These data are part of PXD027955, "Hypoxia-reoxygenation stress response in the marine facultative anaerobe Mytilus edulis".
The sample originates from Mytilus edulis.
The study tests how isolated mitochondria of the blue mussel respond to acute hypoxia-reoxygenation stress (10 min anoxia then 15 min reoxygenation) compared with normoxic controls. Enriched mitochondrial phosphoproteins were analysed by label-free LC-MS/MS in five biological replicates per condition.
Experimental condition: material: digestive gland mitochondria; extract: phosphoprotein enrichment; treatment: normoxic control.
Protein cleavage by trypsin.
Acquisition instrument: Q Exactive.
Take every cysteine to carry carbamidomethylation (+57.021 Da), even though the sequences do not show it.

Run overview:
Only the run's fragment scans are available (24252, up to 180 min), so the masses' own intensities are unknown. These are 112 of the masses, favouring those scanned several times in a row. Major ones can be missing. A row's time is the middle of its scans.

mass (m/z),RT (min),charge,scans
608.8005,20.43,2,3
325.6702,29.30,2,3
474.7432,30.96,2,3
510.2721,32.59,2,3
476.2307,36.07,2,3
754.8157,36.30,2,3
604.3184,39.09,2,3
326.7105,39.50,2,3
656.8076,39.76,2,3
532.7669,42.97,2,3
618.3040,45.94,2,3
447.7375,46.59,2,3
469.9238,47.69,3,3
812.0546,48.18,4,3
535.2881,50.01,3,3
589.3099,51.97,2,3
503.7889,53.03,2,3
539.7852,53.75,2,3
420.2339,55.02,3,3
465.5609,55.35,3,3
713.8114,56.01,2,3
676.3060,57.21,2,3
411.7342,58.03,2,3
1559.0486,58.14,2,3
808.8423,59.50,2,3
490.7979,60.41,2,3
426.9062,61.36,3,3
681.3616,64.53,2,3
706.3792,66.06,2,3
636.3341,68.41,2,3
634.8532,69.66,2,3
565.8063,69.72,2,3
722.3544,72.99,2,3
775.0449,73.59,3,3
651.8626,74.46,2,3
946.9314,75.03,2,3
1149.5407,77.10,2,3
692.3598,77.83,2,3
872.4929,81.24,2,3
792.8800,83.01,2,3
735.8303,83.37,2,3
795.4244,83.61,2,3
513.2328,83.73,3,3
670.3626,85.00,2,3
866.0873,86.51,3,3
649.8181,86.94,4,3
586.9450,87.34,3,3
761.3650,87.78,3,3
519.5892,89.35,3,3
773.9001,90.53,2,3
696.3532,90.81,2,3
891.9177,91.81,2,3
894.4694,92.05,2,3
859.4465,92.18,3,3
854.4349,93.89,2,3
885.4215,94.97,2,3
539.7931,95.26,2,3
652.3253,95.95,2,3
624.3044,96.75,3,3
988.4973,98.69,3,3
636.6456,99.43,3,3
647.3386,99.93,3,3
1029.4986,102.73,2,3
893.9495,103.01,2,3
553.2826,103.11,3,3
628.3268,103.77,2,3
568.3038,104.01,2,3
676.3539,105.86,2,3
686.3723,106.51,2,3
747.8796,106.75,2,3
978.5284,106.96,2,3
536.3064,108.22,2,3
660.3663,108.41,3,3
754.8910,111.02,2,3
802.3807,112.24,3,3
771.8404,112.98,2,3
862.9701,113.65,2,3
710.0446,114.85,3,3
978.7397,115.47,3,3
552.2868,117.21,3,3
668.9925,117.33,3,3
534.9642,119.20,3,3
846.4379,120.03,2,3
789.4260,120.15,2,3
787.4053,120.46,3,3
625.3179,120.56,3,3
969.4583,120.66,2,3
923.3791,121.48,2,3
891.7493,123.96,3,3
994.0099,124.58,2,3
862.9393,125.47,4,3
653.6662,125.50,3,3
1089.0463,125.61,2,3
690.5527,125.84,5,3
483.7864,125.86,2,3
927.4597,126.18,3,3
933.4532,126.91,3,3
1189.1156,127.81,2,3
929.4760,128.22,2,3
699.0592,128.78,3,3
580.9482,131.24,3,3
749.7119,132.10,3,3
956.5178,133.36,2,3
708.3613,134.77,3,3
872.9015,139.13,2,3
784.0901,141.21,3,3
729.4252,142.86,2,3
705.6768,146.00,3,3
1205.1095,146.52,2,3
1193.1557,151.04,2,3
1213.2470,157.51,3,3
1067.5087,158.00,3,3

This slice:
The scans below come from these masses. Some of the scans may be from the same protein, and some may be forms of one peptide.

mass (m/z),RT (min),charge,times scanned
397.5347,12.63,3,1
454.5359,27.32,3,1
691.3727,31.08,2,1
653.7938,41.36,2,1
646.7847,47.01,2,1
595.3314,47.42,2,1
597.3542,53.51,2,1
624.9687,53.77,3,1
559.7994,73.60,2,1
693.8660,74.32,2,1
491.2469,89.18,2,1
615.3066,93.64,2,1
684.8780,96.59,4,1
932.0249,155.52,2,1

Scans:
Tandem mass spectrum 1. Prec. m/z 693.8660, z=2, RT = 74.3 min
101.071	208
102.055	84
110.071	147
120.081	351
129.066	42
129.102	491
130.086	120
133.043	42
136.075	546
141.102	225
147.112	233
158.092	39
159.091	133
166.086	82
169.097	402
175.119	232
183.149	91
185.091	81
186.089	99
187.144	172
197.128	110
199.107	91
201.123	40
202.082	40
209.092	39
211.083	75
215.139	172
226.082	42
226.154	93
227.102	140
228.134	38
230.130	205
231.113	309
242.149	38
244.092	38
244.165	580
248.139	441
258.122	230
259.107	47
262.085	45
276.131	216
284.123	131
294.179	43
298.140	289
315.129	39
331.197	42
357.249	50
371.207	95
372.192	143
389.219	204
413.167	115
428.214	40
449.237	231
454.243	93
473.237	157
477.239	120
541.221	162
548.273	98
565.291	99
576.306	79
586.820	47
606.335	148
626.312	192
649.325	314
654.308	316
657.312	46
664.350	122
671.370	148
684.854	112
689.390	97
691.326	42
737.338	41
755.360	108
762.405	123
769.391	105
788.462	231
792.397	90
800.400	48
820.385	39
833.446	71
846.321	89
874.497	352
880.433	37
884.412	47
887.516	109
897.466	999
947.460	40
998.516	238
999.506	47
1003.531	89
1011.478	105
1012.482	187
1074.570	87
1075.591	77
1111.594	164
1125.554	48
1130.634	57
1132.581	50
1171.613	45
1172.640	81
Identified fragments: 897.466 y8 | 244.165 y2 | 129.102 y1-H2O | 248.139 a2 | 120.081 Imm-F | 654.308 int(PEGEQL) | 998.516 y9 | 147.112 y1 | 449.237 y8++ | 258.122 b2-H2O | 276.131 b2 | 101.071 a1 | 389.219 b3 | 1012.482 b9-H2O | 1111.594 y10 | 541.221 int(PEGEQ) | 473.237 b4-NH3 | 671.370 y6 | 372.192 b3-NH3 | 284.123 int(PEG) | 130.086 y1-NH3 | 413.167 int(PEGE) | 684.854 precursor-H2O++ | 371.207 b3-H2O | 226.154 y2-H2O | 102.055 Imm-E | 357.249 y3 | 1125.554 b10-H2O | 259.107 b2-NH3 | 884.412 b8-H2O | 428.214 int(GEQL) | 315.129 int(GEQ) | 880.433 y8-NH3
Leading candidate: QFLTPEGEQLPK
Conf.: near certain
Source protein: RP-S18 (MEDL_47532, A0A8S3U1I6)

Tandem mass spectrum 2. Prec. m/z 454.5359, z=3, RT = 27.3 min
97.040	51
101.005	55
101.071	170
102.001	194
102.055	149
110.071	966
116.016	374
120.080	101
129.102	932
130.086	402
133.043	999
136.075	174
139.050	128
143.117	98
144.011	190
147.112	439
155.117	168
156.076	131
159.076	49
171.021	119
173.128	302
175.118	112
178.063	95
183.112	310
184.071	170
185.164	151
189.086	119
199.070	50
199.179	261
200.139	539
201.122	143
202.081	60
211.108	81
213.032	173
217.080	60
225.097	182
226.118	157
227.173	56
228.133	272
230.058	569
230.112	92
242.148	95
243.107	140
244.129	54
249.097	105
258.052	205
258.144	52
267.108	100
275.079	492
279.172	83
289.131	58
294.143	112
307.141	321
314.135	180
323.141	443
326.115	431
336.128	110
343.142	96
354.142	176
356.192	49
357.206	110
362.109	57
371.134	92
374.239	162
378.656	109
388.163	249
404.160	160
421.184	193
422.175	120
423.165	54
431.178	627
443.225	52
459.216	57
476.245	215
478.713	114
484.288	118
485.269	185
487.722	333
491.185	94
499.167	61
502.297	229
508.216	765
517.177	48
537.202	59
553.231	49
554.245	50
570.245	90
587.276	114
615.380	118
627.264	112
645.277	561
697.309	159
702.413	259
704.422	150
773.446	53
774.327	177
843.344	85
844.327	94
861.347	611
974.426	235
Identified fragments: 133.043 a1 | 110.071 Imm-H | 129.102 y1-H2O | 508.216 y4 | 431.178 y7++ | 861.347 y7 | 645.277 y5 | 200.139 int(NL-CO) | 275.079 b2 | 323.141 y5++ | 147.112 y1 | 130.086 y1-NH3 | 487.722 y8++ | 307.141 y2 | 183.112 int(LS-H2O) | 173.128 int(LS-CO) | 228.133 int(NL) | 199.179 int(LL-CO) | 388.163 b3 | 974.426 y8 | 258.052 b2-NH3 | 421.184 y3 | 225.097 int(HS) | 314.135 y5-H2O++ | 354.142 int(SEH) | 184.071 int(SN-H2O) | 404.160 y3-NH3 | 102.055 Imm-E | 201.122 int(LS) | 422.175 y7-H2O++ | 189.086 int(SE-CO) | 478.713 y8-H2O++ | 627.264 y5-H2O | 336.128 int(SEH-H2O) | 378.656 y6-H2O++ | 249.097 int(EH-H2O) | 267.108 int(EH) | 491.185 y4-NH3 | 844.327 y7-NH3 | 371.134 b3-NH3 | 843.344 y7-H2O | 499.167 int(HSNC) | 217.080 int(SE) | 202.081 int(SN) | 289.131 y2-H2O | 362.109 int(SNC) | 227.173 int(LL) | 199.070 int(SE-H2O)
Leading candidate: CNLLSEHSNCK
Conf.: near certain
Source protein: Integrin beta (MEDL_31186, A0A8S3SKP9)

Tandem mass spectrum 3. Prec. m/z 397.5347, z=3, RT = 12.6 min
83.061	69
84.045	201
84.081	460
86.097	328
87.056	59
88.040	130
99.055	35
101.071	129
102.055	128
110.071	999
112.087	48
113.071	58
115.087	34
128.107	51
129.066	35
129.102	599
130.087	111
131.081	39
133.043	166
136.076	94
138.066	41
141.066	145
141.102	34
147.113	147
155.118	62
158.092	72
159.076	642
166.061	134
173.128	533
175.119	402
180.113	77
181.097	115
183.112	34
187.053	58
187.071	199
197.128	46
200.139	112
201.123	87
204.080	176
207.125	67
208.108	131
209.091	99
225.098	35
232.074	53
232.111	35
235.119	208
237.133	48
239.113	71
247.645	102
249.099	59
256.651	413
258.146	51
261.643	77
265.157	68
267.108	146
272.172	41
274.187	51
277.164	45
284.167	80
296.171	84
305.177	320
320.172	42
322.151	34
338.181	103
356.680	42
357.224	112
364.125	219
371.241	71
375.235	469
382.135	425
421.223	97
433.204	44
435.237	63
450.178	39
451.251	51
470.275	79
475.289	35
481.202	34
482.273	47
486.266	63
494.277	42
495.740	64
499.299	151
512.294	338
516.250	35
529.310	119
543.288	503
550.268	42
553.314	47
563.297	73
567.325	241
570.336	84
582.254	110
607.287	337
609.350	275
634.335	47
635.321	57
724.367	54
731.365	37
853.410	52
Identified fragments: 110.071 Imm-H | 173.128 a2 | 375.235 y3 | 382.135 int(HED) | 256.651 y4++ | 175.119 y1 | 512.294 y4 | 86.097 Imm-L/I | 305.177 y5++ | 609.350 y5 | 364.125 int(HED-H2O) | 84.045 Imm-E-H2O | 88.040 Imm-D | 102.055 Imm-E | 357.224 y3-H2O | 582.254 b5 | 338.181 b3 | 247.645 y4-H2O++ | 201.123 b2 | 296.171 y5-H2O++ | 158.092 y1-NH3 | 495.740 y8++ | 435.237 int(PHSI) | 724.367 y6 | 853.410 y7 | 112.087 Imm-R-NH3 | 320.172 b3-H2O | 481.202 int(VHED) | 183.112 b2-H2O | 322.151 int(PHS)
Leading candidate: TVHEDPHSIR
Conf.: near certain
Source protein: Nucleoside diphosphate kinase (MEDL_53097, A0A8S3U4Q8)

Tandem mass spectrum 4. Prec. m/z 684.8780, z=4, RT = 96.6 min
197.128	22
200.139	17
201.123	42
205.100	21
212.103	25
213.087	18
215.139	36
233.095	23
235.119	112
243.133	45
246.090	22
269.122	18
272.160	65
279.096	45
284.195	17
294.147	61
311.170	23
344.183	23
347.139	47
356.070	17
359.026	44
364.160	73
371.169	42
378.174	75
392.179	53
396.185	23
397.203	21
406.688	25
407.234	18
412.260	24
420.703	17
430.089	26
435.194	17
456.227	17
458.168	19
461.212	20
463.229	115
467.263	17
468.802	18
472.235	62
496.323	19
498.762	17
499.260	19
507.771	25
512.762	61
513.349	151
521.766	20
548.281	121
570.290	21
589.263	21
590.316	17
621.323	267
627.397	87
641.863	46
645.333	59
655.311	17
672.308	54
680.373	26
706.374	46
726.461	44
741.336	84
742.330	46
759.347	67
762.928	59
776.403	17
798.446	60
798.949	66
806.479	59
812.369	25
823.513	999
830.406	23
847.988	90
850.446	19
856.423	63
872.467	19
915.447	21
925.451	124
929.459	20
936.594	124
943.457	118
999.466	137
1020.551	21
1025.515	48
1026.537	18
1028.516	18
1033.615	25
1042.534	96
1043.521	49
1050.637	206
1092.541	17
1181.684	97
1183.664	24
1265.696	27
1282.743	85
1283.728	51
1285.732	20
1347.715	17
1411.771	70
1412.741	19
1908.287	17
Identified fragments: 823.513 y7 | 1050.637 y9 | 513.349 y4 | 925.451 b9-H2O | 936.594 y8 | 548.281 b5 | 943.457 b9 | 463.229 b9-H2O++ | 235.119 int(PH) | 1181.684 y10 | 1042.534 b10 | 847.988 y15++ | 627.397 y5 | 1282.743 y11 | 364.160 int(PHE) | 1411.771 y12 | 798.949 y14++ isotope | 856.423 b8 | 472.235 b9++ | 512.762 b10-H2O++ | 798.446 y14++ | 806.479 y7-NH3 | 645.333 b6 | 762.928 y13++ | 672.308 int(PHEPPN) | 1025.515 b10-NH3 | 347.139 int(TMN) | 641.863 y11++ | 243.133 int(LE) | 726.461 y6 | 215.139 int(LE-CO) | 1265.696 y11-NH3 | 680.373 precursor-H2O++++ | 1033.615 y9-NH3 | 212.103 int(PN) | 412.260 y7++ | 344.183 int(LET) | 233.095 int(TM) | 396.185 int(PPNS) | 311.170 int(PVN) | 246.090 int(MN) | 197.128 int(PV) | 205.100 int(TM-CO) | 521.766 b10++ | 461.212 int(PHEP) | 496.323 y4-NH3 | 468.802 y8++ | 284.195 int(VAL) | 200.139 y3-NH3++ | 456.227 int(MNLP)
Leading candidate: LAPHEPPNSVVALETMNLPVNPIKR
Conf.: near certain
Source protein: NDUFB6 (MEDL_17043, A0A8S3R5L2)

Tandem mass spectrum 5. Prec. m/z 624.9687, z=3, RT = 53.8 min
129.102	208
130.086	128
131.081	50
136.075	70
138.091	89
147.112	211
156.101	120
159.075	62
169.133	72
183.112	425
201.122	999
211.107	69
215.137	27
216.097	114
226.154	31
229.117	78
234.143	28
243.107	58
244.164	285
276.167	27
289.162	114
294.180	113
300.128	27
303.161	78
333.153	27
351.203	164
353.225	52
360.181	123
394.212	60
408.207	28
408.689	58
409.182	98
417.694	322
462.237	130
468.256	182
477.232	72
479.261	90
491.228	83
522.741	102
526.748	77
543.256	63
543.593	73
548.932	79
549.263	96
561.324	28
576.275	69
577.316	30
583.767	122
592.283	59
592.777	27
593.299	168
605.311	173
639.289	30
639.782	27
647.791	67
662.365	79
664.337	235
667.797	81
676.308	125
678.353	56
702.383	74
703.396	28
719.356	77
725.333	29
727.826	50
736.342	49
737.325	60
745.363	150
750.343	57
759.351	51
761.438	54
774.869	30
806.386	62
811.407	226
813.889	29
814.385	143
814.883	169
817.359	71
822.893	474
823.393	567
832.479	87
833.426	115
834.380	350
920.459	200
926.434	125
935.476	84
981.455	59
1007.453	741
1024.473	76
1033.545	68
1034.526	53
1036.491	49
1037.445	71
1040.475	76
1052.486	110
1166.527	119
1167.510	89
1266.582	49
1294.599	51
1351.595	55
Identified fragments: 201.122 a2 | 823.393 y14++ isotope | 822.893 y14++ | 664.337 y6 | 811.407 y7 | 147.112 y1 | 129.102 y1-H2O | 468.256 int(PVRD) | 605.311 int(PVRDH) | 814.883 y14-NH3++ isotope | 593.299 y5 | 351.203 y3 | 814.385 y14-NH3++ | 462.237 y4-NH3 | 130.086 y1-NH3 | 926.434 y8 | 833.426 b7 | 294.180 y2 | 522.741 b9-H2O++ | 549.263 y14+++ isotope | 479.261 y4 | 548.932 y14+++ | 229.117 b2 | 719.356 int(PVRDHN) | 1040.475 y9 | 211.107 b2-H2O | 576.275 y5-NH3 | 678.353 b6-H2O | 813.889 y14-H2O++ | 408.207 b7-H2O++ | 276.167 y2-H2O | 300.128 int(NQG) | 333.153 int(FAN)
Leading candidate: EVPVRDHNDFANQGFK
Conf.: near certain
Source protein: NDUFB6 (MEDL_17043, A0A8S3R5L2)
Likely interfering peptide: SAEEAVTVVESK [z=2] - 159.075 b2 | 234.143 y2 | 561.324 y5 | 662.365 y6 | 761.438 y7 | 832.479 y8

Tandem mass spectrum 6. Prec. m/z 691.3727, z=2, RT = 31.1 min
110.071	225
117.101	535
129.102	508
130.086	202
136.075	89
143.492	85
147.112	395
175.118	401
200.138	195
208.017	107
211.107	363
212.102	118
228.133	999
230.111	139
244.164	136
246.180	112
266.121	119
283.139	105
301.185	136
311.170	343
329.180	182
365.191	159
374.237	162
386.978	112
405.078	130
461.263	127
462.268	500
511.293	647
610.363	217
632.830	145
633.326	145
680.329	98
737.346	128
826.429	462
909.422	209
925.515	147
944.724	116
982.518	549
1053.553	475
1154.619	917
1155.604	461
Identified fragments: 228.133 b2 | 1154.619 y11 | 511.293 y4 | 982.518 y9 | 129.102 y1-H2O | 1053.553 y10 | 826.429 y7 | 147.112 y1 | 211.107 b2-NH3 | 311.170 b3-H2O | 110.071 Imm-H | 610.363 y5 | 130.086 y1-NH3 | 200.138 a2 | 329.180 b3 | 374.237 y3 | 365.191 int(VHQ) | 925.515 y8 | 632.830 y12-H2O++ | 633.326 y12-NH3++ | 230.111 int(QT) | 301.185 a3 | 266.121 int(HQ) | 212.102 int(QT-H2O) | 246.180 y2
Leading candidate: VQTAGVTDVHQVK
Conf.: near certain
Source protein: Small ribosomal subunit protein mS39 (MEDL_55204, A0A8S3UPG8)

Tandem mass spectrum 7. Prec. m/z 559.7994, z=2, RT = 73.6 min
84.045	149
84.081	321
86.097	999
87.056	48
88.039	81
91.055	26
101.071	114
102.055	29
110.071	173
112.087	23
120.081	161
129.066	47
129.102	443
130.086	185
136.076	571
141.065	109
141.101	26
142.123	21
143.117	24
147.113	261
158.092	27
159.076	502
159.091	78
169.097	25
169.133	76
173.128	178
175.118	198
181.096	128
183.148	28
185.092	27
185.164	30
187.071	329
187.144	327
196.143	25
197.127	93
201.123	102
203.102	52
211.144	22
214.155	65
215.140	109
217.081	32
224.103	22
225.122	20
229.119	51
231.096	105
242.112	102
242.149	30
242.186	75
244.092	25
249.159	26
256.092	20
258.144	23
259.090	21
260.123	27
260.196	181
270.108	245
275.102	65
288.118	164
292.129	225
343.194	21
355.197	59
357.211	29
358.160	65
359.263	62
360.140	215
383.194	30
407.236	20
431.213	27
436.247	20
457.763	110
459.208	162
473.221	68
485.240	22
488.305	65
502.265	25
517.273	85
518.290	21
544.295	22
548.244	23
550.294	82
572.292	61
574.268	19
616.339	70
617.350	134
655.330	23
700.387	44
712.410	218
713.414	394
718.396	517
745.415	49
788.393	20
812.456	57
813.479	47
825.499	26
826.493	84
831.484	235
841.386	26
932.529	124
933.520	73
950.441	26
Identified fragments: 86.097 Imm-L/I | 718.396 y6 | 159.076 a2 | 129.102 y1-H2O | 187.071 b2 | 84.081 Imm-K-NH3 | 147.113 y1 | 270.108 b3-H2O | 831.484 y7 | 360.140 int(TEE) | 130.086 y1-NH3 | 260.196 y2 | 288.118 b3 | 459.208 int(TEEV) | 84.045 Imm-E-H2O | 617.350 y5 | 932.529 y8 | 457.763 y8-H2O++ | 88.039 a1 | 242.186 y2-H2O | 473.221 int(LTEE) | 358.160 int(EEV) | 488.305 y4 | 359.263 y3 | 700.387 y6-H2O | 383.194 b4-H2O | 102.055 Imm-E | 260.123 a3 | 841.386 b8-H2O | 407.236 y7-H2O++
Leading candidate: DATLTEEVIK
Conf.: near certain
Source protein: Serine/threonine protein phosphatase 2A regulatory subunit (MEDL_34113, A0A8S3SV87)

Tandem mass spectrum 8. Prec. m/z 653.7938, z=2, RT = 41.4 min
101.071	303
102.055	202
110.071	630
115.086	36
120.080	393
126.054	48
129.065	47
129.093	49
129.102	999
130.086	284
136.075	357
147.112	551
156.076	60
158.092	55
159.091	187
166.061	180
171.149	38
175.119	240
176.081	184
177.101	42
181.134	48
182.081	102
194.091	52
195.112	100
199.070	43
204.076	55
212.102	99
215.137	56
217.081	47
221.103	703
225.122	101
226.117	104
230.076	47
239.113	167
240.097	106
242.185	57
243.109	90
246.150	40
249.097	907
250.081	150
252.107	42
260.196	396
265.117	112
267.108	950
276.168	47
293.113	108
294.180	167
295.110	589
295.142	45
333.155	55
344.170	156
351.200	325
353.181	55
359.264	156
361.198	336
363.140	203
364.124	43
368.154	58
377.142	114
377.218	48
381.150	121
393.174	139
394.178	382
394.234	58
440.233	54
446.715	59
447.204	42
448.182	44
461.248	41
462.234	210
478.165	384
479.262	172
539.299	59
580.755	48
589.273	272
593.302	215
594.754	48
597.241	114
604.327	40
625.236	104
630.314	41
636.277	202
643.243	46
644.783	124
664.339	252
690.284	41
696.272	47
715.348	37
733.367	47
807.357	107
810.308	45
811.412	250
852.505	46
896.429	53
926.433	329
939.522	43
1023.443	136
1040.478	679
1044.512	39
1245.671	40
Identified fragments: no ion series assigned
Leading candidate: no peptide assigned

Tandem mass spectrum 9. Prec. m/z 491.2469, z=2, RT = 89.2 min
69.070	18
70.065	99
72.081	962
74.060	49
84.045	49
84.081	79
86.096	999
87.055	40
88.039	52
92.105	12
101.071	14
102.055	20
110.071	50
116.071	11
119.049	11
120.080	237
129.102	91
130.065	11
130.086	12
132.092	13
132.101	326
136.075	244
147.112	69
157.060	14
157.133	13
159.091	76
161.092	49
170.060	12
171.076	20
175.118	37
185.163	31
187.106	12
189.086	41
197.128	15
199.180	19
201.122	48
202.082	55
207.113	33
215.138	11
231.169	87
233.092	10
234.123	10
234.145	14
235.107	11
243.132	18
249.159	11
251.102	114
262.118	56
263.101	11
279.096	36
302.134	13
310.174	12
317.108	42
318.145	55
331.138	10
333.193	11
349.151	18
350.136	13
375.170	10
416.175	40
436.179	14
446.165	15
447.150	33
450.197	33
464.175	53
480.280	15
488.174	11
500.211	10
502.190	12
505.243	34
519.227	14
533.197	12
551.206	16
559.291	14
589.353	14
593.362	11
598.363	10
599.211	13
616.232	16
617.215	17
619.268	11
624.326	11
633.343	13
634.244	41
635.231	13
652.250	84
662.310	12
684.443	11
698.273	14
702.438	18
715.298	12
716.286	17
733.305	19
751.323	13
Identified fragments: 86.096 Imm-L/I | 72.081 Imm-V | 132.101 y1 | 120.080 Imm-F | 231.169 y2 | 652.250 b6 | 262.118 int(FN) | 202.082 int(NS) | 318.145 b3-H2O | 464.175 int(FNSD) | 88.039 Imm-D | 74.060 a1 | 161.092 a2 | 317.108 int(NSD) | 634.244 b6-H2O | 189.086 b2 | 416.175 int(NSDV) | 87.055 Imm-N | 450.197 b4 | 207.113 int(SF-CO) | 171.076 b2-H2O | 349.151 int(SFN) | 436.179 int(SFNS) | 635.231 b6-NH3 | 751.323 b7 | 302.134 int(SDV) | 235.107 int(SF) | 234.123 int(FN-CO) | 331.138 int(SFN-H2O)
Leading candidate: TSFNSDVVI
Conf.: near certain
Source protein: NDUFB6 (MEDL_17043, A0A8S3R5L2)

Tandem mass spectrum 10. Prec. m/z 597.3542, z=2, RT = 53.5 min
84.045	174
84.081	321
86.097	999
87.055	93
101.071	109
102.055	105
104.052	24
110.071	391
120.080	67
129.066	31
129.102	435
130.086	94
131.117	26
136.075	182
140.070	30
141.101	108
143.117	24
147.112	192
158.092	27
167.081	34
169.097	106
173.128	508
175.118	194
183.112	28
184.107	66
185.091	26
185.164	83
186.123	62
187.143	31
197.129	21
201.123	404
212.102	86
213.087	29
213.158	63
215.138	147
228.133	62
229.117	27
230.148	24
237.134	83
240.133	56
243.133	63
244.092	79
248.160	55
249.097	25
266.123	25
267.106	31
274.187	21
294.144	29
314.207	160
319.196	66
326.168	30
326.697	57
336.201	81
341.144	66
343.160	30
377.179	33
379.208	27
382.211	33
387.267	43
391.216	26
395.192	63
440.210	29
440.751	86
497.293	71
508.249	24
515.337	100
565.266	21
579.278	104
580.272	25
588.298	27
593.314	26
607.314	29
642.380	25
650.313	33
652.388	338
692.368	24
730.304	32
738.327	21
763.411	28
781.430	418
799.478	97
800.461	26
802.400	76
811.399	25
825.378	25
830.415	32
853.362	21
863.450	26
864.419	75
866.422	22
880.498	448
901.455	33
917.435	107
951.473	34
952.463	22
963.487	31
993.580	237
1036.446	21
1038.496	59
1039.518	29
Identified fragments: 86.097 Imm-L/I | 880.498 y7 | 110.071 Imm-H | 652.388 y5 | 84.081 Imm-K-NH3 | 993.580 y8 | 175.118 y1 | 515.337 y4 | 87.055 Imm-N | 440.751 y7++ | 497.293 y8++ | 326.697 y5++ | 183.112 b2-NH3 | 158.092 y1-NH3 | 863.450 y7-NH3 | 104.052 Imm-M
Leading candidate: KALPMHNLLR via the M+1 peak
Conf.: very likely
Source protein: Poly [ADP-ribose] polymerase (MEDL_21361, A0A8S3RCH6)

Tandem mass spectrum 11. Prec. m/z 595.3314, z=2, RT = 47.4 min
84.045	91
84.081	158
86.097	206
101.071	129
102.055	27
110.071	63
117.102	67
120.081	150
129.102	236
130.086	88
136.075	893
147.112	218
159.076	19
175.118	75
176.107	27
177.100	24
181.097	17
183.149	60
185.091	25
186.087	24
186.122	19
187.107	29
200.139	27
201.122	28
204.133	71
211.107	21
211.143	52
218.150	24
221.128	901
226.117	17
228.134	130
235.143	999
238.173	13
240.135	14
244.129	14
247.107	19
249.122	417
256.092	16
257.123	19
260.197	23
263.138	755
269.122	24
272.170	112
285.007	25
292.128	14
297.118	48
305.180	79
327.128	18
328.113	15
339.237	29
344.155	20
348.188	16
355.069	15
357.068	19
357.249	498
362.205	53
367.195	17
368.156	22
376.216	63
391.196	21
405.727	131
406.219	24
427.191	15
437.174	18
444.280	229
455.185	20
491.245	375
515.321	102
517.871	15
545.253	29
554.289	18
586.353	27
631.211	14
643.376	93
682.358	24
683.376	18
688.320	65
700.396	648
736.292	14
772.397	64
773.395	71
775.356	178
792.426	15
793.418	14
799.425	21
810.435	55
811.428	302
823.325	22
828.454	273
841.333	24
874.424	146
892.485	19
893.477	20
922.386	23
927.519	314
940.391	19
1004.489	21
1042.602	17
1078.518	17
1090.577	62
Identified fragments: 235.143 a2 | 136.075 Imm-Y | 263.138 b2 | 700.396 y8 | 357.249 y3 | 927.519 y10 | 811.428 y9-NH3 | 828.454 y9 | 129.102 y1-H2O | 444.280 y4 | 147.112 y1 | 86.097 Imm-L/I | 84.081 Imm-K-NH3 | 405.727 y9-H2O++ | 228.134 int(VQ) | 101.071 Imm-Q | 515.321 y5 | 643.376 y7 | 84.045 Imm-Q-NH3 | 130.086 y1-NH3 | 1090.577 y11 | 183.149 int(PL-CO) | 362.205 b3 | 211.143 int(PL) | 339.237 y3-H2O | 586.353 y6 | 200.139 int(VQ-CO) | 185.091 int(SP) | 186.087 int(QG) | 406.219 y9-NH3++ | 260.197 y2 | 391.196 int(YVQ) | 159.076 int(AS) | 257.123 int(GGAA) | 683.376 y8-NH3
Leading candidate: VYVQGGAASPLK
Conf.: near certain
Source protein: Acetyl-CoA hydrolase/transferase N-terminal domain-containing protein (MEDL_43180, A0A8S3T9Y1)

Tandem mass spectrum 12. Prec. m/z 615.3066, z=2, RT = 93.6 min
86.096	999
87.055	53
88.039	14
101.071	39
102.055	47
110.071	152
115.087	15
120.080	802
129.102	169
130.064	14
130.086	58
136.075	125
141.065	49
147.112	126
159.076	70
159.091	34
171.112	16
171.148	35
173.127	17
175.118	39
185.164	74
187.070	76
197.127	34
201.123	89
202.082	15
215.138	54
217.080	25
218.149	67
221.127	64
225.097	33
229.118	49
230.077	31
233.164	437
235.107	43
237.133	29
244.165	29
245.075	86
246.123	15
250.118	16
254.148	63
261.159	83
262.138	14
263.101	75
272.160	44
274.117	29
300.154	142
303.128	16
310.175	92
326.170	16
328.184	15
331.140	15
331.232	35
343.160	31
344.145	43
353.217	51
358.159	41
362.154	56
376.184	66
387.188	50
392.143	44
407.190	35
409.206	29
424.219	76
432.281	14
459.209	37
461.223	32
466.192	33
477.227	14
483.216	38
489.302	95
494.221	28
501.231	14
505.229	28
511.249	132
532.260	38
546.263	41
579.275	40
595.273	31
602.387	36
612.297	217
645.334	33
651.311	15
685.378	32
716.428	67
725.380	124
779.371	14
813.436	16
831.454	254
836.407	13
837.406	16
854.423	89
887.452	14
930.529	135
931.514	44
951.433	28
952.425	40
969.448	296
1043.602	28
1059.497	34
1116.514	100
Identified fragments: 86.096 Imm-L/I | 120.080 Imm-F | 233.164 a2 | 969.448 y8 | 612.297 y5 | 129.102 y1-H2O | 511.249 y4 | 147.112 y1 | 136.075 Imm-Y | 725.380 y6 | 1116.514 y9 | 310.175 y2 | 854.423 y7 | 245.075 int(DE) | 261.159 b2 | 424.219 y3 | 263.101 int(FD) | 376.184 b3 | 130.086 y1-NH3 | 215.138 int(LT) | 87.055 Imm-N | 102.055 Imm-E | 392.143 int(FDE) | 235.107 int(FD-CO) | 358.159 int(DEL) | 952.425 y8-NH3 | 459.209 int(DELT) | 407.190 y3-NH3 | 197.127 int(LT-H2O) | 466.192 int(TSNY) | 595.273 y5-NH3 | 951.433 y8-H2O | 505.229 b4 | 494.221 y4-NH3 | 217.080 int(DE-CO) | 303.128 int(TSN) | 202.082 int(SN) | 88.039 Imm-D | 836.407 y7-H2O
Leading candidate: LFDELTSNYK
Conf.: near certain
Source protein: Serine/threonine protein phosphatase 2A regulatory subunit (MEDL_34113, A0A8S3SV87)

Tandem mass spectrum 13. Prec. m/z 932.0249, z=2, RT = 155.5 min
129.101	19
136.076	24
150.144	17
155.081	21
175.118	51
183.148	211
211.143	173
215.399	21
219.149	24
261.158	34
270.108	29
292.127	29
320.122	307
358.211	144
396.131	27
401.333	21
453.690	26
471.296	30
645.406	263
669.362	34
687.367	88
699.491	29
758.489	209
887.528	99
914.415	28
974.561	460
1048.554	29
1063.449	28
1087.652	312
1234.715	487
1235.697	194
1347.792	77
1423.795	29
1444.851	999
Identified fragments: 1444.851 y12 | 1234.715 y10 | 974.561 y8 | 1087.652 y9 | 320.122 b3 | 645.406 y5 | 183.148 int(PI-CO) | 758.489 y6 | 211.143 int(PI) | 358.211 int(PIF) | 887.528 y7 | 687.367 int(PIFLSE) | 1347.792 y11 | 175.118 y1 | 261.158 int(IF) | 471.296 int(PIFL) | 292.127 a3
Leading candidate: GDFVPIFLSEIPLLFR
Conf.: near certain
Source protein: Acetyl-CoA hydrolase/transferase N-terminal domain-containing protein (MEDL_43180, A0A8S3T9Y1)

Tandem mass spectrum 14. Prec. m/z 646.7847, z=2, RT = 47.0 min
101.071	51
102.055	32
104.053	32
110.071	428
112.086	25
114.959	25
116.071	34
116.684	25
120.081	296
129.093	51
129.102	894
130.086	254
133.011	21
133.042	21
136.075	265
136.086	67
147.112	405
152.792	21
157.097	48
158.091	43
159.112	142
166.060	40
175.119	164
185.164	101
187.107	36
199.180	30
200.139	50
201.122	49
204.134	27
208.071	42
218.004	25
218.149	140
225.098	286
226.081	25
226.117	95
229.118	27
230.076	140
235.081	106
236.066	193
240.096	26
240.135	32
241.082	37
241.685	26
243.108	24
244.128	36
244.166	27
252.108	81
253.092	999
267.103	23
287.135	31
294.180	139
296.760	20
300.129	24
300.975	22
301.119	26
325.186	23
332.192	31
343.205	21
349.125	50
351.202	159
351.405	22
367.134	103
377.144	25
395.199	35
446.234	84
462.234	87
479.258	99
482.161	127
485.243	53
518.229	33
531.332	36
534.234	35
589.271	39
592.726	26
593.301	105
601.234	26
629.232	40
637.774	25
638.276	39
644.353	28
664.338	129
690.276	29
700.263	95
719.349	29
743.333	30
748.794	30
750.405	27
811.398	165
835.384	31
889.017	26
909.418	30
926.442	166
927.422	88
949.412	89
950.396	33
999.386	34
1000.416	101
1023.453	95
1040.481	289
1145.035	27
Against scan 5, this peptide measures about 580.33 Da lighter. Shared peaks include that scan's y2, y3, y4, y5, y6, y7, y8 and y9. Shifted by that mass: that scan's b7 to 253.092 (b2 here).
Identified fragments: 253.092 b2 | 129.102 y1-H2O | 110.071 Imm-H | 147.112 y1 | 120.081 Imm-F | 1040.481 y9 | 225.098 a2 | 130.086 y1-NH3 | 926.442 y8 | 811.398 y7 | 351.202 y3 | 230.076 int(ND) | 294.180 y2 | 664.338 y6 | 482.161 b4 | 235.081 b2-H2O | 593.301 y5 | 367.134 b3 | 479.258 y4 | 700.263 b6 | 1023.453 y9-NH3 | 462.234 y4-NH3 | 252.108 int(HN) | 101.071 Imm-Q | 349.125 b3-H2O | 629.232 b5 | 638.276 precursor-NH3++ | 589.271 y10++ | 999.386 b9 | 909.418 y8-NH3 | 601.234 a5 | 377.144 int(NDF) | 637.774 precursor-H2O++ | 243.108 int(NQ) | 300.129 int(NQG)
Leading candidate: DHNDFANQGFK
Conf.: near certain
Source protein: NDUFB6 (MEDL_17043, A0A8S3R5L2)

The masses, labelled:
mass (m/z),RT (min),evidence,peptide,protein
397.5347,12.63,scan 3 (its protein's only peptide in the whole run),TVHEDPHSIR,Nucleoside diphosphate kinase (A0A8S3U4Q8) (rests on one peptide)
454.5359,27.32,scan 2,CNLLSEHSNCK,Integrin beta (A0A8S3SKP9)
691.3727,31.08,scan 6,VQTAGVTDVHQVK,Small ribosomal subunit protein mS39 (A0A8S3UPG8)
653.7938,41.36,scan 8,unknown,-
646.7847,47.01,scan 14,DHNDFANQGFK,NDUFB6 (A0A8S3R5L2)
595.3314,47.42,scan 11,VYVQGGAASPLK,Acetyl-CoA hydrolase/transferase N-terminal domain-containing protein (A0A8S3T9Y1)
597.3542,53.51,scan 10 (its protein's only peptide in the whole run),KALPMHNLLR via the M+1 peak,Poly [ADP-ribose] polymerase (A0A8S3RCH6) (rests on one peptide)
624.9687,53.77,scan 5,EVPVRDHNDFANQGFK,NDUFB6 (A0A8S3R5L2)
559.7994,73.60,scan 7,DATLTEEVIK,Serine/threonine protein phosphatase 2A regulatory subunit (A0A8S3SV87)
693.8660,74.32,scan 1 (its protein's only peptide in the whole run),QFLTPEGEQLPK,RP-S18 (A0A8S3U1I6) (rests on one peptide)
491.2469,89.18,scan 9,TSFNSDVVI,NDUFB6 (A0A8S3R5L2)
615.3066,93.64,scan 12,LFDELTSNYK,Serine/threonine protein phosphatase 2A regulatory subunit (A0A8S3SV87)
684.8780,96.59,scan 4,LAPHEPPNSVVALETMNLPVNPIKR,NDUFB6 (A0A8S3R5L2)
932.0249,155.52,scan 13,GDFVPIFLSEIPLLFR,Acetyl-CoA hydrolase/transferase N-terminal domain-containing protein (A0A8S3T9Y1)

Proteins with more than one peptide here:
- Scans 4, 5, 9 and 14: 4 peptides of NDUFB6 (MEDL_17043, A0A8S3R5L2). These scans cover residues 71-95, 168-183 and 193-201 of its 201 residues.
- Scans 7 and 12: 2 peptides of Serine/threonine protein phosphatase 2A regulatory subunit (MEDL_34113, A0A8S3SV87). These scans cover residues 291-300 and 417-426 of its 459 residues.
- Scans 11 and 13: 2 peptides of Acetyl-CoA hydrolase/transferase N-terminal domain-containing protein (MEDL_43180, A0A8S3T9Y1). These scans cover residues 63-74 and 134-149 of its 272 residues.